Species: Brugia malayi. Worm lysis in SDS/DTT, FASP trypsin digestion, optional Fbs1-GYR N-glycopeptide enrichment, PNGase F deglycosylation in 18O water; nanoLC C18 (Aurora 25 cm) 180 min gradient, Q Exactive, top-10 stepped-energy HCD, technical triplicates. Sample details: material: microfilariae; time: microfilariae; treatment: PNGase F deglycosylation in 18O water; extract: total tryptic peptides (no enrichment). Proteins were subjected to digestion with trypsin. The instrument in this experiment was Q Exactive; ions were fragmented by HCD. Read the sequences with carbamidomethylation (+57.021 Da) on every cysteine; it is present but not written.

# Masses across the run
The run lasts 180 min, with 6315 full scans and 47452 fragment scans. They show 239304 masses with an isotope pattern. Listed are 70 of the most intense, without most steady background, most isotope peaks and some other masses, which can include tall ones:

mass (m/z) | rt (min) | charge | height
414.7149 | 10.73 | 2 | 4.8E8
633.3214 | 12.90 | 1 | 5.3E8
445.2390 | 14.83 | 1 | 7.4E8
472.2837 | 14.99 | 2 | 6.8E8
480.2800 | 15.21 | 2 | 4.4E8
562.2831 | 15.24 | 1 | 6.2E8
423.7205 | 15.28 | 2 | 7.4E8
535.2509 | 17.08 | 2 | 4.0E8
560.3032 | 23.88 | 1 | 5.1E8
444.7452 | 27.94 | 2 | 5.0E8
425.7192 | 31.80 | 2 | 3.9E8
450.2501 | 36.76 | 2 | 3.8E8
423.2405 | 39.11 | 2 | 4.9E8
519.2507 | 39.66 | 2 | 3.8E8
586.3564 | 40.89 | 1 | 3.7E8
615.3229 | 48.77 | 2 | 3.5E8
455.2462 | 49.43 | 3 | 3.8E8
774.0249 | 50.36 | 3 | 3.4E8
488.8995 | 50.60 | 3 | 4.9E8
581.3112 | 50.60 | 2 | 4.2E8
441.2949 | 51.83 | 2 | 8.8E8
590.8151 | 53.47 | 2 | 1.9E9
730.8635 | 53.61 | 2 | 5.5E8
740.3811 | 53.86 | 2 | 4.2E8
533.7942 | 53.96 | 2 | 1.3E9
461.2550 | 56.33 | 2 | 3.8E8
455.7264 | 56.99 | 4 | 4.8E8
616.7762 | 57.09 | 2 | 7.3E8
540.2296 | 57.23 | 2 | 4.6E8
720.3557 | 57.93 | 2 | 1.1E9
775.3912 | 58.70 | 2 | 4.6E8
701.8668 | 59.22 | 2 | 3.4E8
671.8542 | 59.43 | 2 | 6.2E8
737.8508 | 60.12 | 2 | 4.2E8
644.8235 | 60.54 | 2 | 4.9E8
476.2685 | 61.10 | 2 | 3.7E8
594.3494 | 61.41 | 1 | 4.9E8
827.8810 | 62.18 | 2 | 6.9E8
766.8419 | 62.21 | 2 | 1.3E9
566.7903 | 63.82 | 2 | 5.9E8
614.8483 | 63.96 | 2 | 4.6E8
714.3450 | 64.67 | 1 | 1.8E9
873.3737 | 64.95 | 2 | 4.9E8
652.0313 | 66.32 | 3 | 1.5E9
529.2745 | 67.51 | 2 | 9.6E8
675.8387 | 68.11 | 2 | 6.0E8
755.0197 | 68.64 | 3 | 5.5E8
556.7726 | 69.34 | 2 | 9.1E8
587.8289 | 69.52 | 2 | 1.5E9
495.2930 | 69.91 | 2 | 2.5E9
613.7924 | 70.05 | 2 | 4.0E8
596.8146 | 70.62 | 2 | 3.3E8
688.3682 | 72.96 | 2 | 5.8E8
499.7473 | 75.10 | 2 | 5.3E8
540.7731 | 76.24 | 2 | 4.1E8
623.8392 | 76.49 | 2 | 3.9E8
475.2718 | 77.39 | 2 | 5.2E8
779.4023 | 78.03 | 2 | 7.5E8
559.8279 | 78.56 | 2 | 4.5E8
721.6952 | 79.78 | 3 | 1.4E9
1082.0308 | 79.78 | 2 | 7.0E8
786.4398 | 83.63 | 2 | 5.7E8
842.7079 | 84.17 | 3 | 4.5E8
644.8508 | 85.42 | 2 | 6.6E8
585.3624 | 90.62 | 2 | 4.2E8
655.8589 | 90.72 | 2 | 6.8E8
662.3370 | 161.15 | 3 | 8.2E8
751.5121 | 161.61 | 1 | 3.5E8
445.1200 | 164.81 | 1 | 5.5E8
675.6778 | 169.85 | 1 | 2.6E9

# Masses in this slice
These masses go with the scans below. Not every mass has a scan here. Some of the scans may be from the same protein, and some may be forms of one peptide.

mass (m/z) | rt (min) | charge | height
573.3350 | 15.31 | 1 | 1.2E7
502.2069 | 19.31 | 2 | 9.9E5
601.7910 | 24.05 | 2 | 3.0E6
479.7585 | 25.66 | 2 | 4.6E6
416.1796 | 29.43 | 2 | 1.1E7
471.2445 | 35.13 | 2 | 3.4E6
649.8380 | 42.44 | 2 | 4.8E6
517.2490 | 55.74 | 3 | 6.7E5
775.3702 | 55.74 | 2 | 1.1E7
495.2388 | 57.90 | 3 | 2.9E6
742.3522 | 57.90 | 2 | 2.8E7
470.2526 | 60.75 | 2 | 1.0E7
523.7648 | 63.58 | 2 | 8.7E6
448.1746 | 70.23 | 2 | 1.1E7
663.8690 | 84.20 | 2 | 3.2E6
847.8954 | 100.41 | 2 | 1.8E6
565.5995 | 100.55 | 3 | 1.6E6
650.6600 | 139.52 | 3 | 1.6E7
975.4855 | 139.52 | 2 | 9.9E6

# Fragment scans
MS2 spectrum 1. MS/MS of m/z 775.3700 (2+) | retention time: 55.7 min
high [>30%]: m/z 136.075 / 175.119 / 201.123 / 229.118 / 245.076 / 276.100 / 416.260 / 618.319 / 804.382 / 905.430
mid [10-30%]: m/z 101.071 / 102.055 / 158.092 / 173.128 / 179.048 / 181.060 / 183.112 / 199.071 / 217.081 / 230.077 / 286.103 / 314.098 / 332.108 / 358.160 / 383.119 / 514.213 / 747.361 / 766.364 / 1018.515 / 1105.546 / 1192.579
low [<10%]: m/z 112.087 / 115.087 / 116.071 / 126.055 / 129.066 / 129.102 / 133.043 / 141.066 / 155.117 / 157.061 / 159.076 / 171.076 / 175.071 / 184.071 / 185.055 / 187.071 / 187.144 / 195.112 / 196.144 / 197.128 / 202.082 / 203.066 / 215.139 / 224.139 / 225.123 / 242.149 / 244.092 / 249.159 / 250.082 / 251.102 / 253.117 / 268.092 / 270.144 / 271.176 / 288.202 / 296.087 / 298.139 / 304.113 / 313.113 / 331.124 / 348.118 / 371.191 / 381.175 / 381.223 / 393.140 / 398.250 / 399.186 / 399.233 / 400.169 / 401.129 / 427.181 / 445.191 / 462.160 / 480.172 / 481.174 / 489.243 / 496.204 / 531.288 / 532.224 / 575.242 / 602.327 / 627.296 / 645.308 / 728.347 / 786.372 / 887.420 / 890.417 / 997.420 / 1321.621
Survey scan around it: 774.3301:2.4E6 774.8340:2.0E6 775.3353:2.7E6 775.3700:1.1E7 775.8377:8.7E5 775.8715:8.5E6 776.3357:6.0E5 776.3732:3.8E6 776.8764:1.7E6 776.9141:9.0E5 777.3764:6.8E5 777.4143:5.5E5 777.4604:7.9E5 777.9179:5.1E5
Sequence: IDESSLTGESDQIR
Posterior probability: 0.99
Peak identities: immonium Q (101.071), immonium E (102.055), immonium R-NH3 (112.087), internal-TG-H2O (141.066), internal-SS-H2O (157.061), y1-NH3 (158.092), internal-TG (159.076), internal-SS (175.071), y1 (175.119), internal-SD-H2O (185.055), internal-GE (187.071), internal-LT-CO (187.144), internal-LT-H2O (197.128), internal-ES-H2O (199.071), a2 (201.123), internal-SD (203.066), internal-LT (215.139), internal-ES (217.081), b2 (229.118), internal-QI (242.149), internal-DQ (244.092), internal-DE (245.076), y2-NH3 (271.176), internal-ESS-H2O (286.103), y2 (288.202), internal-ESS (304.113), internal-SDQ-H2O (313.113), internal-DES-H2O (314.098), internal-SDQ (331.124), internal-DES (332.108), b3 (358.160), y3-H2O (398.250), y3-NH3 (399.233), y3 (416.260), b4-H2O (427.181), b4 (445.191), b5-H2O (514.213), y4 (531.288), b5 (532.224), y5 (618.319), b6-H2O (627.296), b6 (645.308), b7-H2O (728.347), y6 (747.361), precursor-H2O++ (766.364), y7-H2O (786.372), y7 (804.382), y8-H2O (887.420), y8 (905.430), y9 (1018.515), y10 (1105.546), y11 (1192.579), y12 (1321.621)

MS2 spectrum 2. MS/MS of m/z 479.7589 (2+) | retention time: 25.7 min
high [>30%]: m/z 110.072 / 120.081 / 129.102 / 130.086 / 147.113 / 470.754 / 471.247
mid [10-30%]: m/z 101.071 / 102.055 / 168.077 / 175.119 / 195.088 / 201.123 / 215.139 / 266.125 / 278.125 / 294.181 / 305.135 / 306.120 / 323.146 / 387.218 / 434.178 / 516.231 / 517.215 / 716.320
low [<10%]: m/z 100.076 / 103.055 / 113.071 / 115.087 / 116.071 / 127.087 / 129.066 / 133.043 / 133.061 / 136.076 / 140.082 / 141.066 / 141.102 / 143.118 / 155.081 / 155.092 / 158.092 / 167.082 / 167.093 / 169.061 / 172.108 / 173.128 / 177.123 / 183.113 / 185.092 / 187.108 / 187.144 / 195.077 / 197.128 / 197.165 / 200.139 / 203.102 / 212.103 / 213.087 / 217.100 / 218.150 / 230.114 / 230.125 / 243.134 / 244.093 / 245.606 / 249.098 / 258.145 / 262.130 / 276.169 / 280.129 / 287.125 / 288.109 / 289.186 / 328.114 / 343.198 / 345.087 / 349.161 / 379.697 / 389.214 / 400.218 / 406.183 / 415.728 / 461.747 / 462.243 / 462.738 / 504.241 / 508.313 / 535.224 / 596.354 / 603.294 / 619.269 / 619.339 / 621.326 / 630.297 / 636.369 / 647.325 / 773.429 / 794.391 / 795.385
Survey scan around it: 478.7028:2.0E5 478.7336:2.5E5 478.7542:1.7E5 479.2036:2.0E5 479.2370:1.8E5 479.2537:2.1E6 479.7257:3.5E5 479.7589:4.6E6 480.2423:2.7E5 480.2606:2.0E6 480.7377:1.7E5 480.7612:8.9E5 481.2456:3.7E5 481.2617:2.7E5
Sequence: QGHQTLFK
Posterior probability: 0.99
Peak identities: a1 (101.071), immonium H (110.072), immonium F (120.081), y1-H2O (129.102), y1-NH3 (130.086), y1 (147.113), a2 (158.092), internal-GH-CO (167.093), b2-H2O (168.077), b2-NH3 (169.061), internal-TL-CO (187.144), internal-GH (195.088), internal-TL-H2O (197.128), internal-QT-H2O (212.103), internal-TL (215.139), b4-H2O++ (217.100), internal-QT (230.114), internal-HQ (266.125), y2-H2O (276.169), y2 (294.181), b3-H2O (305.135), b3-NH3 (306.120), b3 (323.146), internal-QTL (343.198), y6++ (387.218), y7++ (415.728), b4-NH3 (434.178), precursor-H2O++ (470.754), precursor-NH3++ (471.247), y4 (508.313), b5-NH3 (535.224), y5-NH3 (619.339), y5 (636.369), b6-H2O (647.325), y6 (773.429), b7-H2O (794.391), b7-NH3 (795.385)

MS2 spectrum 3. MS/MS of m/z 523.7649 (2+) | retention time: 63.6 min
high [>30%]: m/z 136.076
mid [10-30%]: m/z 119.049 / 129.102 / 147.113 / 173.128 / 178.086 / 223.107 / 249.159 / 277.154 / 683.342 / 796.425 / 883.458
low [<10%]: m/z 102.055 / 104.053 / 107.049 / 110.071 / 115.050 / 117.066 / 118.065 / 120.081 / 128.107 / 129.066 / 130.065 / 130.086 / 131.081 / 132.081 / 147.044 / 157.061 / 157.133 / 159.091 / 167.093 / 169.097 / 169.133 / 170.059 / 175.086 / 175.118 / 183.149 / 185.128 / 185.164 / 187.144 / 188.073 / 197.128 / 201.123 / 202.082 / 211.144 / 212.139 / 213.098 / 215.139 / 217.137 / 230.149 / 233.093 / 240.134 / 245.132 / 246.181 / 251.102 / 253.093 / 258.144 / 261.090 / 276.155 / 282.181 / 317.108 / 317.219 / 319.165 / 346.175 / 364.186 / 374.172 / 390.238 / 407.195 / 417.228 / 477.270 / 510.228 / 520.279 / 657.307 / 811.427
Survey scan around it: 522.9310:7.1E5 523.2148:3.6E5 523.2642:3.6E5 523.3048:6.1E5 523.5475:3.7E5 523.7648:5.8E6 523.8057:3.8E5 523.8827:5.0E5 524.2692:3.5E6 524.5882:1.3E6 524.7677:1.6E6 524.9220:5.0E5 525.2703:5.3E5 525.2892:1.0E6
Sequence: YSIYLMEK
Posterior probability: 0.99
Peak identities: immonium E (102.055), immonium M (104.053), y1-H2O (129.102), y1-NH3 (130.086), immonium Y (136.076), y1 (147.113), internal-SI-CO (173.128), internal-SI (201.123), internal-LM-CO (217.137), a2 (223.107), b2-H2O (233.093), internal-LM (245.132), internal-IY-CO (249.159), b2 (251.102), y2-H2O (258.144), internal-ME (261.090), y2 (276.155), internal-IY (277.154), b3-H2O (346.175), b3 (364.186), internal-LME (374.172), internal-IYL (390.238), y3 (407.195), internal-SIYL (477.270), y4 (520.279), y5 (683.342), y6 (796.425), y7 (883.458)

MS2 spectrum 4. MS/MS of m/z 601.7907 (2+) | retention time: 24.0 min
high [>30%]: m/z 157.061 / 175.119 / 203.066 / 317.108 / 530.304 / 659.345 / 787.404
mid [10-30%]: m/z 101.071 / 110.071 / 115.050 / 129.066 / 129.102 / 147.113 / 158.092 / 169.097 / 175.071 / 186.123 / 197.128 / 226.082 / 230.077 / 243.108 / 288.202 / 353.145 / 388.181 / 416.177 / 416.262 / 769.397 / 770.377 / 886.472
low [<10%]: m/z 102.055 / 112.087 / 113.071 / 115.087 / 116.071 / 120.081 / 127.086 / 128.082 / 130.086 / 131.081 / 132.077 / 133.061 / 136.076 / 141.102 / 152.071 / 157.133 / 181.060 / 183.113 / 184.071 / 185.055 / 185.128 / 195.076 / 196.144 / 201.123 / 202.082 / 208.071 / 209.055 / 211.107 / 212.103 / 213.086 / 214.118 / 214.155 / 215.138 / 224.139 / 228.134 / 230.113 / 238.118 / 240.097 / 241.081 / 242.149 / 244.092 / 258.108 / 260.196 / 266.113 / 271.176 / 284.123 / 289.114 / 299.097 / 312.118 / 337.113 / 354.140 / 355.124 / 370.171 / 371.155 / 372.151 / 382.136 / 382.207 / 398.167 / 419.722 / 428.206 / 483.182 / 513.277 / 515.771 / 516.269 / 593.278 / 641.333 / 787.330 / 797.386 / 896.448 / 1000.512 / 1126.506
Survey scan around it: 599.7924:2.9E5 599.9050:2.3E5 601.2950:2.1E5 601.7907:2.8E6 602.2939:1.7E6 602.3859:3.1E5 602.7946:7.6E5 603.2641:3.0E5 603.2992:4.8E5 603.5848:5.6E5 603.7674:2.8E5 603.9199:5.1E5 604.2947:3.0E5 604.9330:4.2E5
Sequence: SDNVQENQIR
Posterior probability: 0.99
Peak identities: immonium Q (101.071), immonium E (102.055), immonium R-NH3 (112.087), y1-NH3 (158.092), a2 (175.071), y1 (175.119), b2-H2O (185.055), internal-NV-CO (186.123), internal-DN-CO (202.082), b2 (203.066), internal-NV (214.118), internal-QI-CO (214.155), internal-EN-H2O (226.082), internal-VQ (228.134), internal-DN (230.077), internal-QE-CO (230.113), internal-QE-H2O (240.097), internal-QI (242.149), internal-NQ (243.108), internal-EN (244.092), internal-QE (258.108), y2-NH3 (271.176), y2 (288.202), a3 (289.114), b3-H2O (299.097), b3 (317.108), internal-QEN-H2O (354.140), internal-QEN (372.151), a4 (388.181), b4-H2O (398.167), b4 (416.177), y3 (416.262), y4-NH3 (513.277), y4 (530.304), precursor-NH3++ (593.278), y5-H2O (641.333), y5 (659.345), y6-H2O (769.397), y6-NH3 (770.377), y6 (787.404), y7 (886.472), y8 (1000.512)

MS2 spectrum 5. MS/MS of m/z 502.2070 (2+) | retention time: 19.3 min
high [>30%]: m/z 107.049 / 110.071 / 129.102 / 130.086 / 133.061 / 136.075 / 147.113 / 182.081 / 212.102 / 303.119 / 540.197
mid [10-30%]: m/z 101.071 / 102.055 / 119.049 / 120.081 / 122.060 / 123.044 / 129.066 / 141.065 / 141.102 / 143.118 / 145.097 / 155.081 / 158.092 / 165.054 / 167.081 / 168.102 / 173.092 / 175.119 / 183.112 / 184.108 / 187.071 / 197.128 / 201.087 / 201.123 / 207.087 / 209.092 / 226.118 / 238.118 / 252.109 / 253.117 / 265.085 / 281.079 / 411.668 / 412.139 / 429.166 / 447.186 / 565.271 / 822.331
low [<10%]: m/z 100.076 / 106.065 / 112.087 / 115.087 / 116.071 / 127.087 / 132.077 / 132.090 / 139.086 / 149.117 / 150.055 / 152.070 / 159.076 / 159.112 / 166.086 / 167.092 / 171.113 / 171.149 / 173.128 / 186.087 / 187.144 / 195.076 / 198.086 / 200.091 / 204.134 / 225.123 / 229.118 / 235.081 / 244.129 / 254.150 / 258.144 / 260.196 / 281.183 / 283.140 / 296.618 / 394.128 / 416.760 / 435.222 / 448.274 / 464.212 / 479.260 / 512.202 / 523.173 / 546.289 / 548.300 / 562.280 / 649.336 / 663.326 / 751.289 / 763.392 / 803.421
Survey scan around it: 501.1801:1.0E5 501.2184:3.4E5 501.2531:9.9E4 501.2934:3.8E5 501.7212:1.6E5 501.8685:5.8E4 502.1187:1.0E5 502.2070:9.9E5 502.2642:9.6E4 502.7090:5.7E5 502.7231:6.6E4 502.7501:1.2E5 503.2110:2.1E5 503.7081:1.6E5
Sequence: HNCQPNAY
Posterior probability: 0.95
Peak identities: immonium Q (101.071), immonium H (110.071), immonium Y (136.075), y1 (182.081), b2-NH3 (235.081), b2 (252.109), y2 (253.117), internal-PNA (283.140), b3-H2O (394.128), b7++ (411.668), b3 (412.139), y4-NH3 (447.186), y4 (464.212), a4 (512.202), b4-NH3 (523.173), b4 (540.197), b6 (751.289), b7 (822.331)

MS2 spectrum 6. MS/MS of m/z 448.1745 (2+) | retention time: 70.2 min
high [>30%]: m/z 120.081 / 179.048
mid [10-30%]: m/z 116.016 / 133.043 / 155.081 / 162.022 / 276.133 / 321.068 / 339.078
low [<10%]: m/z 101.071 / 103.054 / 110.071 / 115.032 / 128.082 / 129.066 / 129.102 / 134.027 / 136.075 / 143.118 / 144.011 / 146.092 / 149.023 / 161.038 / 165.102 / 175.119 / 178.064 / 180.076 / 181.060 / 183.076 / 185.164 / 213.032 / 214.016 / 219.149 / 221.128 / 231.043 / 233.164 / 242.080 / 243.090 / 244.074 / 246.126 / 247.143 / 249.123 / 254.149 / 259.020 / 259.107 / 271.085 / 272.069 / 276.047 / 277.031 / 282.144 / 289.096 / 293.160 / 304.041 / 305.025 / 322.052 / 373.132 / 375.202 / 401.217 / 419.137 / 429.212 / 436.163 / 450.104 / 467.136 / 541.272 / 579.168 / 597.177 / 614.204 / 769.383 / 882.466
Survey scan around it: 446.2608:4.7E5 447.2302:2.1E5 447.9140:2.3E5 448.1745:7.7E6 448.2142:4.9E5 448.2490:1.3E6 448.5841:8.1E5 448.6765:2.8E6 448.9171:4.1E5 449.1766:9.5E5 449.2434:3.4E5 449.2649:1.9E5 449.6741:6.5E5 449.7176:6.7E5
Sequence: no confident match

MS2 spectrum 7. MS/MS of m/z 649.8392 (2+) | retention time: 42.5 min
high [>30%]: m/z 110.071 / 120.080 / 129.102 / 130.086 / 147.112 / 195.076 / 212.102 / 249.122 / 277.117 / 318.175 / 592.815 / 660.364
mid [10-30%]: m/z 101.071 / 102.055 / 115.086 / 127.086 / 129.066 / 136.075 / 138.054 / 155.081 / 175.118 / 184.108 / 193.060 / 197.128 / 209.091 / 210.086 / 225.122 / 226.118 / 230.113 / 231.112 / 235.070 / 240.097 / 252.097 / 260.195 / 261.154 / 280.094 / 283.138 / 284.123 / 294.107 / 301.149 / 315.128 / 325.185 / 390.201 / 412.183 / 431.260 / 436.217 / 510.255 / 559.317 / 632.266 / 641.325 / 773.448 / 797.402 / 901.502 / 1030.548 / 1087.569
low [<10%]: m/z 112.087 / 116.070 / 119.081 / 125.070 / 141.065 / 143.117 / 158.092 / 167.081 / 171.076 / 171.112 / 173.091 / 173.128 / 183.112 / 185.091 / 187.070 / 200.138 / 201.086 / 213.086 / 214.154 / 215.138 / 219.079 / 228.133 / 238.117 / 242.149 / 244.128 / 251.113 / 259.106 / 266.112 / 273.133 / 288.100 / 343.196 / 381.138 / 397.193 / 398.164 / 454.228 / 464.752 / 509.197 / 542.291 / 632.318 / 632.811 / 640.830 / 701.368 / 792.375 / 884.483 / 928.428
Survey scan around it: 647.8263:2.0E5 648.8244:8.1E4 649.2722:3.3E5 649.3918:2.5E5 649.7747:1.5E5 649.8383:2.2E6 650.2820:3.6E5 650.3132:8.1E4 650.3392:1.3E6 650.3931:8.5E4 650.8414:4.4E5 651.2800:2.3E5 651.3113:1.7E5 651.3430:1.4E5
Sequence: NPGEQLTQLGNK
Posterior probability: 0.99
Peak identities: immonium Q (101.071), immonium E (102.055), y1-H2O (129.102), y1-NH3 (130.086), y1 (147.112), a2 (184.108), b2-NH3 (195.076), b2 (212.102), y2-NH3 (244.128), b3-H2O (251.113), b3-NH3 (252.097), y2 (261.154), internal-PGE-H2O (266.112), internal-PGE (284.123), y3-NH3 (301.149), internal-GEQ (315.128), y3 (318.175), internal-QLT-H2O (325.185), internal-QLT (343.196), b4-NH3 (381.138), b4 (398.164), internal-PGEQ (412.183), y4 (431.260), b5-NH3 (509.197), y5-NH3 (542.291), y5 (559.317), y11++ (592.815), precursor-H2O++ (640.830), precursor-NH3++ (641.325), y6 (660.364), y7 (773.448), y8-NH3 (884.483), y8 (901.502), y9 (1030.548), y10 (1087.569)

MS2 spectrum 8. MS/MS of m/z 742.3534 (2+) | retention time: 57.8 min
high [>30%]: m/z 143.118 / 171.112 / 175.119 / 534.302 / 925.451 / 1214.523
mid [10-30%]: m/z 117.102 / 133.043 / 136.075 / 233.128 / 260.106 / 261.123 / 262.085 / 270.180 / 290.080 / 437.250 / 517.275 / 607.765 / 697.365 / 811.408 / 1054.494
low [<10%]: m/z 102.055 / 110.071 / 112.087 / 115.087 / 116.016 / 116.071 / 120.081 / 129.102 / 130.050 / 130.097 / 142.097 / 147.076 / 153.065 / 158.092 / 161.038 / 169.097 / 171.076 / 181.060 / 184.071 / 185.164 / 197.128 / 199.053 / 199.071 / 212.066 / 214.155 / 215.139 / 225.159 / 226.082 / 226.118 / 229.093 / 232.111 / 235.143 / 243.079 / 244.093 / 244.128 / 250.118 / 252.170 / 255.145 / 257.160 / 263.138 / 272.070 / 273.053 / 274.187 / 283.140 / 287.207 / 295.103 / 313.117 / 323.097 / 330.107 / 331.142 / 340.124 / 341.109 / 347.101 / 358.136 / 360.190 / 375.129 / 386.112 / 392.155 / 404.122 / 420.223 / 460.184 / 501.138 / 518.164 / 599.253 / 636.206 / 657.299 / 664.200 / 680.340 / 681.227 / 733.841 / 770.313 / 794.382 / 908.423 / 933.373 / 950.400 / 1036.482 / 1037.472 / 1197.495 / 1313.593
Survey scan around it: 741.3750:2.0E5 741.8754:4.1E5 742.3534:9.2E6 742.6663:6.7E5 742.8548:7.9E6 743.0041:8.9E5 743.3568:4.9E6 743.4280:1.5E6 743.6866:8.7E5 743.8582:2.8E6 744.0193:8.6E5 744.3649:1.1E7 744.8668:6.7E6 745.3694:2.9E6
Sequence: GLVCENNYPYVR
Posterior probability: 0.99
Peak identities: immonium E (102.055), immonium R-NH3 (112.087), immonium C(cam) (133.043), immonium Y (136.075), a2 (143.118), y1-NH3 (158.092), b2 (171.112), y1 (175.119), internal-EN-H2O (226.082), internal-NN (229.093), internal-VC-CO (232.111), internal-YP-CO (233.128), internal-YV-CO (235.143), internal-EN (244.093), b3-H2O (252.170), y2-NH3 (257.160), internal-VC (260.106), internal-YP (261.123), internal-CE-CO (262.085), internal-YV (263.138), b3 (270.180), internal-CE-H2O (272.070), y2 (274.187), internal-CE (290.080), internal-ENN-H2O (340.124), internal-ENN (358.136), internal-PYV (360.190), internal-CEN-H2O (386.112), internal-NNY (392.155), internal-CEN (404.122), y3-NH3 (420.223), y3 (437.250), y4-NH3 (517.275), internal-CENN (518.164), y4 (534.302), y9-NH3++ (599.253), y9++ (607.765), y10++ (657.299), y5-NH3 (680.340), y5 (697.365), precursor-NH3++ (733.841), b7-NH3 (770.313), y6-NH3 (794.382), y6 (811.408), y7-NH3 (908.423), y7 (925.451), b8-NH3 (933.373), b8 (950.400), y8-H2O (1036.482), y8-NH3 (1037.472), y8 (1054.494), y9-NH3 (1197.495), y9 (1214.523), y10 (1313.593)

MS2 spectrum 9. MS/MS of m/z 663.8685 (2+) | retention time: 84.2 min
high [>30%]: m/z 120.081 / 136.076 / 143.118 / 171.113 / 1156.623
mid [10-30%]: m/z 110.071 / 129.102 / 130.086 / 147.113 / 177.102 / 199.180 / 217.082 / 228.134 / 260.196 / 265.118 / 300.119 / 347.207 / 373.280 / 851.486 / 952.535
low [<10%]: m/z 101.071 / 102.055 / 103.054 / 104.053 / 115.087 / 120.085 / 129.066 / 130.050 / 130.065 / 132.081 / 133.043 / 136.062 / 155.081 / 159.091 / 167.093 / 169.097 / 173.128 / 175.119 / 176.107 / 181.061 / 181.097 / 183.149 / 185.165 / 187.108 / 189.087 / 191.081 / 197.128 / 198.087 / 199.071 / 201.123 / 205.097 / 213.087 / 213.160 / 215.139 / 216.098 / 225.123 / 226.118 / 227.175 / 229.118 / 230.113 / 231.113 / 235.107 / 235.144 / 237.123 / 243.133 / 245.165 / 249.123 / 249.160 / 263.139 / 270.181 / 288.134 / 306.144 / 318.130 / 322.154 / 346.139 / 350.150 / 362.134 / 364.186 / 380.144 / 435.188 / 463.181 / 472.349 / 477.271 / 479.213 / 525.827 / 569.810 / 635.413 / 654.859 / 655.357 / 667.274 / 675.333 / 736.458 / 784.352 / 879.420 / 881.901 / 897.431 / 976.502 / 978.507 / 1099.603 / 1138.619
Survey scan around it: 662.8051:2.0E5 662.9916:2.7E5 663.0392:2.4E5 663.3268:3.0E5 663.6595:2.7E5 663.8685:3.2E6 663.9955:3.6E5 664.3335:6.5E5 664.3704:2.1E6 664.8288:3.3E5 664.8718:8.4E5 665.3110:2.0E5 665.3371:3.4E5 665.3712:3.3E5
Sequence: AVGFTDTYVLIK
Posterior probability: 0.99
Peak identities: immonium F (120.081), y1-H2O (129.102), y1-NH3 (130.086), immonium Y (136.076), a2 (143.118), y1 (147.113), b2 (171.113), internal-GF-CO (177.102), internal-VL-CO (185.165), internal-TD-CO (189.087), internal-TD-H2O (199.071), internal-LI-CO (199.180), internal-GF (205.097), internal-VL (213.160), internal-TD (217.082), internal-LI (227.175), b3 (228.134), internal-FT-H2O (231.113), internal-YV-CO (235.144), internal-TY-CO (237.123), internal-FT (249.123), y2 (260.196), internal-YV (263.139), internal-TY (265.118), internal-GFT-H2O (288.134), internal-TDT-H2O (300.119), internal-GFT (306.144), internal-TDT (318.130), internal-DTY-H2O (362.134), internal-TYV (364.186), y3 (373.280), internal-DTY (380.144), y4 (472.349), internal-TYVL (477.271), internal-DTYV (479.213), y10-H2O++ (569.810), y5 (635.413), precursor-H2O++ (654.859), precursor-NH3++ (655.357), y6 (736.458), y7 (851.486), y8 (952.535), y9 (1099.603), y10-H2O (1138.619), y10 (1156.623)

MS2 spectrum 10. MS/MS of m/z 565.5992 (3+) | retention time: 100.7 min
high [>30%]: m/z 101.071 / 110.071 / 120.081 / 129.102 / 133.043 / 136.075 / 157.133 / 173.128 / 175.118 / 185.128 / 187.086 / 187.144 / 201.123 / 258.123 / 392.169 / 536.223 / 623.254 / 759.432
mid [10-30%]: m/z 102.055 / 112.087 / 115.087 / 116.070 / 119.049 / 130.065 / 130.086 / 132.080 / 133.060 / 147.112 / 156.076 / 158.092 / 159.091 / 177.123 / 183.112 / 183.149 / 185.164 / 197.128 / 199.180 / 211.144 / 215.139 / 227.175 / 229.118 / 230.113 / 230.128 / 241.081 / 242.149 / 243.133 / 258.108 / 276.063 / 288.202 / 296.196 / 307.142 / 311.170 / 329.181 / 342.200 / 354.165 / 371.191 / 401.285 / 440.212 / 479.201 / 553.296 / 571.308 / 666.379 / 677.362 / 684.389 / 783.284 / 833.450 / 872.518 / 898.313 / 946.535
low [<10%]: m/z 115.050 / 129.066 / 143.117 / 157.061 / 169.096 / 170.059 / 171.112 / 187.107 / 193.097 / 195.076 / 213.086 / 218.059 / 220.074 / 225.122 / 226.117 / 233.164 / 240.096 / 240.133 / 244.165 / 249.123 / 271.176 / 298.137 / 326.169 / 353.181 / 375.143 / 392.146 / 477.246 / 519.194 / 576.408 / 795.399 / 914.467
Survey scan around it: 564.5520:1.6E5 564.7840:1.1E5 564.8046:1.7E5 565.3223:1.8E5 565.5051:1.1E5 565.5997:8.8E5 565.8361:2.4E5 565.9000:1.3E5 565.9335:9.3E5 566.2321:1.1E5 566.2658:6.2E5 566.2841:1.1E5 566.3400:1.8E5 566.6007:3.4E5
Sequence: LSIQELLDCSGSGCR
Posterior probability: 0.99
Peak identities: immonium Q (101.071), immonium E (102.055), immonium R-NH3 (112.087), immonium C(cam) (133.043), y1-NH3 (158.092), a2 (173.128), y1 (175.118), b2-H2O (183.112), b2 (201.123), b3-H2O (296.196), internal-SIQ-H2O (311.170), internal-SIQ (329.181), internal-LLD (342.200), internal-IQE-H2O (353.181), internal-IQE (371.191), y3-NH3 (375.143), y7++ (392.146), y3 (392.169), y4 (479.201), y5-NH3 (519.194), y5 (536.223), b5-H2O (553.296), b5 (571.308), y6 (623.254), b6-H2O (666.379), b6 (684.389), y7 (783.284), y8 (898.313)

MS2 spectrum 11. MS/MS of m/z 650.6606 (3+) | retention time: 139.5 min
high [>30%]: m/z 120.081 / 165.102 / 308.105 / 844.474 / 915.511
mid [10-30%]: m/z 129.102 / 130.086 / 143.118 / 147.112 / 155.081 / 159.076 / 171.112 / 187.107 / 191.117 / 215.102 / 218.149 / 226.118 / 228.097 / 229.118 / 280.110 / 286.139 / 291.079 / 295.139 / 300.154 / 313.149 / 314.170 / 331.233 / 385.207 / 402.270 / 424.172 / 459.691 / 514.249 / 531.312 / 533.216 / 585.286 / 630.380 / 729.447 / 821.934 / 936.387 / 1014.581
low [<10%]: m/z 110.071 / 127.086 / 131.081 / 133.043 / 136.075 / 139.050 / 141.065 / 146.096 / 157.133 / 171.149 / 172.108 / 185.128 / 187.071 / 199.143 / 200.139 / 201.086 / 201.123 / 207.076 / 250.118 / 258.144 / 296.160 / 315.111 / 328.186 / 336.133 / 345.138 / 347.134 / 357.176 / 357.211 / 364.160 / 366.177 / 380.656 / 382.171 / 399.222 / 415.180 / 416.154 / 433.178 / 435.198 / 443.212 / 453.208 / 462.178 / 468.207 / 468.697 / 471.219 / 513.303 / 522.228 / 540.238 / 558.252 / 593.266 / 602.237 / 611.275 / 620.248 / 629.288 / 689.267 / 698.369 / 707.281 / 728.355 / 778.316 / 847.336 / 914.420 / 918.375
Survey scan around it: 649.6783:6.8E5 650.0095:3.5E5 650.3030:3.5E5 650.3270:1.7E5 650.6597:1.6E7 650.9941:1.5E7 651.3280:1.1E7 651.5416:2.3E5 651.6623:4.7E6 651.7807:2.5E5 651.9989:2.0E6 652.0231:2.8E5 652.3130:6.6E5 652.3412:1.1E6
Sequence: FCPGASSASAVADVVEALAK
Posterior probability: 0.99
Peak identities: immonium F (120.081), internal-PG-CO (127.086), y1-H2O (129.102), y1-NH3 (130.086), internal-AS-CO (131.081), immonium C(cam) (133.043), internal-AS-H2O (141.065), internal-AV-CO (143.118), y1 (147.112), internal-PG (155.081), internal-AL-CO (157.133), internal-AS (159.076), internal-AV (171.112), internal-VV-CO (171.149), internal-AL (185.128), internal-AD (187.071), internal-DV-CO (187.107), internal-VV (199.143), y2-H2O (200.139), internal-EA (201.086), y2-NH3 (201.123), internal-DV (215.102), y2 (218.149), internal-PGA (226.118), internal-VE (229.118), internal-SAV (258.144), a2 (280.110), internal-VAD (286.139), internal-VEA (300.154), b2 (308.105), internal-PGAS (313.149), internal-DVV (314.170), internal-CPG (315.111), internal-VVE (328.186), y3 (331.233), internal-AVAD (357.176), internal-VADV (385.207), internal-VVEA (399.222), y4 (402.270), internal-DVVE (443.212), b4 (462.178), internal-PGASSA (471.219), y5-H2O (513.303), y5 (531.312), b5 (533.216), b6-H2O (602.237), b6 (620.248), y6 (630.380), b7-H2O (689.267), b7 (707.281), y7 (729.447), b8 (778.316), y18++ (821.934), y8 (844.474), b9-H2O (847.336), y9 (915.511), b10-H2O (918.375), b10 (936.387), y10 (1014.581)

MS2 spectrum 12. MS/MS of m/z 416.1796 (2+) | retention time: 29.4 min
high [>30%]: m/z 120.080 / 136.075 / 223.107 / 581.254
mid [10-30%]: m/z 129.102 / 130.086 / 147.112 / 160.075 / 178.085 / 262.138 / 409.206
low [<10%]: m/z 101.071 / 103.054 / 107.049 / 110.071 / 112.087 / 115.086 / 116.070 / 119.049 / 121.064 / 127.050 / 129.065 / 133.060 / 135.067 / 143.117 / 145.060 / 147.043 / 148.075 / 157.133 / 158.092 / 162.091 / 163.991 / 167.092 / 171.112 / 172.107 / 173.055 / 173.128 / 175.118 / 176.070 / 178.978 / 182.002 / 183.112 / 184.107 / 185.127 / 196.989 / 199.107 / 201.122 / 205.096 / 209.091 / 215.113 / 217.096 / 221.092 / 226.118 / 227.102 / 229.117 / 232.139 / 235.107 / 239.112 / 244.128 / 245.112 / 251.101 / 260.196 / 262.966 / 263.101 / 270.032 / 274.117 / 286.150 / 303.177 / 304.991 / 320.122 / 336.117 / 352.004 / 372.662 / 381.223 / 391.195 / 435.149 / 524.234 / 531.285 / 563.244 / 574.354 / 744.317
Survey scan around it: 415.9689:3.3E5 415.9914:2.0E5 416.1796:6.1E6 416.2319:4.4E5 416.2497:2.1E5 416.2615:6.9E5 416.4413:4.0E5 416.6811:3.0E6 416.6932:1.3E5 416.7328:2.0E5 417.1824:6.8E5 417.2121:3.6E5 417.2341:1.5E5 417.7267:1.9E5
Sequence: SYGDFDK
Posterior probability: 0.99
Peak identities: immonium F (120.080), y1-H2O (129.102), y1-NH3 (130.086), immonium Y (136.075), internal-GD-CO (145.060), y1 (147.112), internal-GD (173.055), internal-YG (221.092), a2 (223.107), internal-DF-CO (235.107), y2-H2O (244.128), y2-NH3 (245.112), b2 (251.101), y2 (262.138), internal-DF (263.101), internal-GDF (320.122), internal-YGD (336.117), y6++ (372.662), y3-H2O (391.195), y3 (409.206), internal-GDFD (435.149), y4 (524.234), y5-H2O (563.244), y5 (581.254), y6 (744.317)

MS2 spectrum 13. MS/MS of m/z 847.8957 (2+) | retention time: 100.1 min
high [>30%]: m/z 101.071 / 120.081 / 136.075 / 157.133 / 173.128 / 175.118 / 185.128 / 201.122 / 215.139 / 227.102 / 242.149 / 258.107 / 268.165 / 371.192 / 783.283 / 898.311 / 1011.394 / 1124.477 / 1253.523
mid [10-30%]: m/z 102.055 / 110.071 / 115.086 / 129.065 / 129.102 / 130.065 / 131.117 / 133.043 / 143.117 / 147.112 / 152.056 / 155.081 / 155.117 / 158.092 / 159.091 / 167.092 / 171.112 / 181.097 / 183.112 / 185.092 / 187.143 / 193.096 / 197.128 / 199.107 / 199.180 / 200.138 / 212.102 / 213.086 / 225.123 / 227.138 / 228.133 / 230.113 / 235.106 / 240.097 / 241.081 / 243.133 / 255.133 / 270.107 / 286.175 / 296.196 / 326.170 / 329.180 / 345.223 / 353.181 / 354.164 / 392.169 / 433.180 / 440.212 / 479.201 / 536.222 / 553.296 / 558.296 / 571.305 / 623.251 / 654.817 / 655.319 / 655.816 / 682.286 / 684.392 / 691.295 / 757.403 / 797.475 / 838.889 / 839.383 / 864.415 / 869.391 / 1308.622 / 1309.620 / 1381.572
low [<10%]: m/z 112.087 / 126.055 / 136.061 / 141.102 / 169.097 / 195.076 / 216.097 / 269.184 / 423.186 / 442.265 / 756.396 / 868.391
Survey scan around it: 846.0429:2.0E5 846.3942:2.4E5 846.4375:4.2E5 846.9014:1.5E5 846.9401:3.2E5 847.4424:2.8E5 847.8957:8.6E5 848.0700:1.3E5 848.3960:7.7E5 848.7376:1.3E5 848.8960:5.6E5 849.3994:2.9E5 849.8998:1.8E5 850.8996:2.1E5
The same neutral mass as scan 10, in a different charge state. The peaks in common include scan 10's b6, y1, y3, y4, y5, y6, y7 and y8.
Sequence: LSIQELLDCSGSGCR
Posterior probability: 0.99
Peak identities: immonium Q (101.071), immonium E (102.055), immonium R-NH3 (112.087), immonium C(cam) (133.043), y1-NH3 (158.092), a2 (173.128), y1 (175.118), b2-H2O (183.112), b2 (201.122), b3-H2O (296.196), internal-SIQ (329.180), internal-IQE-H2O (353.181), internal-IQE (371.192), y3 (392.169), b4 (442.265), y4 (479.201), y5 (536.222), b5-H2O (553.296), b5 (571.305), y6 (623.251), y12-H2O++ (682.286), b6 (684.392), y12++ (691.295), y7 (783.283), b7 (797.475), precursor-H2O++ (838.889), precursor-NH3++ (839.383), y8 (898.311), y9 (1011.394), y10 (1124.477), y11 (1253.523), y12 (1381.572)

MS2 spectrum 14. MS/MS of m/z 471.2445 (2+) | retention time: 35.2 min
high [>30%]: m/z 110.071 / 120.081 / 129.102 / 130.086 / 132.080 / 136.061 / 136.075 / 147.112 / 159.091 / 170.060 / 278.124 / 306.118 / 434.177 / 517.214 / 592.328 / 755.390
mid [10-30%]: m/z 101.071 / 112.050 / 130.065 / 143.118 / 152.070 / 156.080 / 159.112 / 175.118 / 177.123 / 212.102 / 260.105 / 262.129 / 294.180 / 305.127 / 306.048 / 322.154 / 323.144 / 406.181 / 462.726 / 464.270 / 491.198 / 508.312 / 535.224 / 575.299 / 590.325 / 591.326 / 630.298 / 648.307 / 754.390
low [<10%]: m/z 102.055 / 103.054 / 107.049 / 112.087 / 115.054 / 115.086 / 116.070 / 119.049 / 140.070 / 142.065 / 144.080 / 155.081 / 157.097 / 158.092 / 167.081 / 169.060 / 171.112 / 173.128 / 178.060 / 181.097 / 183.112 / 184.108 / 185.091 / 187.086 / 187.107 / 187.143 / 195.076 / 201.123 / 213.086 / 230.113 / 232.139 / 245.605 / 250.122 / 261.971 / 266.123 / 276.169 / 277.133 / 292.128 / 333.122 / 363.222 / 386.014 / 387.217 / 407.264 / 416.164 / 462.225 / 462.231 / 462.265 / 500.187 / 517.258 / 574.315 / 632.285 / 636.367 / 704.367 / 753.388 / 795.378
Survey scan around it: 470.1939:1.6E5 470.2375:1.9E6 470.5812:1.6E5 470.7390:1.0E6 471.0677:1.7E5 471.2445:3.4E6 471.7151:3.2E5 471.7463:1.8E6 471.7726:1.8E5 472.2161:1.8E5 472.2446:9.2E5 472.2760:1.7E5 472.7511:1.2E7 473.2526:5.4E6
Compared with scan 2, this peptide measures about 17.03 Da lighter. The peaks in common include scan 2's y1, y2, y4, y5 and y6++. Moved by the same mass: scan 2's b3 to 306.118.
Sequence: [Gln->pyro-Glu]-QGHQTLFK
Posterior probability: 0.99
Peak identities: immonium Q (101.071), immonium H (110.071), immonium F (120.081), y1-H2O (129.102), y1-NH3 (130.086), y1 (147.112), b2 (169.060), y2-H2O (276.169), a3 (278.124), y2 (294.180), b3 (306.118), internal-GHQ (323.144), y6++ (387.217), a4 (406.181), y3 (407.264), b4-H2O (416.164), b4 (434.177), precursor-NH3++ (462.726), y4 (508.312), b5-H2O (517.214), b5 (535.224), b6-H2O (630.298), y5 (636.367), b6 (648.307), b7 (795.378)

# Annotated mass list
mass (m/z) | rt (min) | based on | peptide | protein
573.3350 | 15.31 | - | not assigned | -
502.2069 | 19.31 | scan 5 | HNCQPNAY | CPL-6
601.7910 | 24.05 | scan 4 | SDNVQENQIR | Bma-mca-3
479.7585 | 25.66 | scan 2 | QGHQTLFK | CPL-6
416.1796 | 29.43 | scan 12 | SYGDFDK | CPL-6
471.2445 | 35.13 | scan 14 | [Gln->pyro-Glu]-QGHQTLFK | CPL-6
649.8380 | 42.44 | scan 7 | NPGEQLTQLGNK | Bma-mca-3
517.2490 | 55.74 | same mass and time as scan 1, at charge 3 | IDESSLTGESDQIR | Bma-mca-3
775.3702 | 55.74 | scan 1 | IDESSLTGESDQIR | Bma-mca-3
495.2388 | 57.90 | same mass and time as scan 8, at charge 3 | GLVCENNYPYVR | CPL-6
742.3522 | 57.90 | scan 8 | GLVCENNYPYVR | CPL-6
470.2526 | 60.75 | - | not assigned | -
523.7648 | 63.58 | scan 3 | YSIYLMEK | CPL-6
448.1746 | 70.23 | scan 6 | not assigned | -
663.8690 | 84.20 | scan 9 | AVGFTDTYVLIK | CPL-6
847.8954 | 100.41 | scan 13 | LSIQELLDCSGSGCR | CPL-6
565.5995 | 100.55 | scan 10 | LSIQELLDCSGSGCR | CPL-6
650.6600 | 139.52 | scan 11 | FCPGASSASAVADVVEALAK | CPL-6
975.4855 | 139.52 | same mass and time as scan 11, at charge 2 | FCPGASSASAVADVVEALAK | CPL-6

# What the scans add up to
- Scans 1, 4 and 7: 3 peptides of Calcium-transporting ATPase (Bma-mca-3, A0A912GVM8). These scans cover residues 195-208, 494-505 and 624-633 of its 1174 residues.
- Scans 2, 3, 5, 8, 9, 10, 11, 12, 13 and 14: 8 peptides of Cathepsin L-like cysteine proteinase (CPL-6, Q6E7B6). These scans cover residues 160-179, 188-217, 219-230, 253-260, 288-295 and 301-312 of its 345 residues.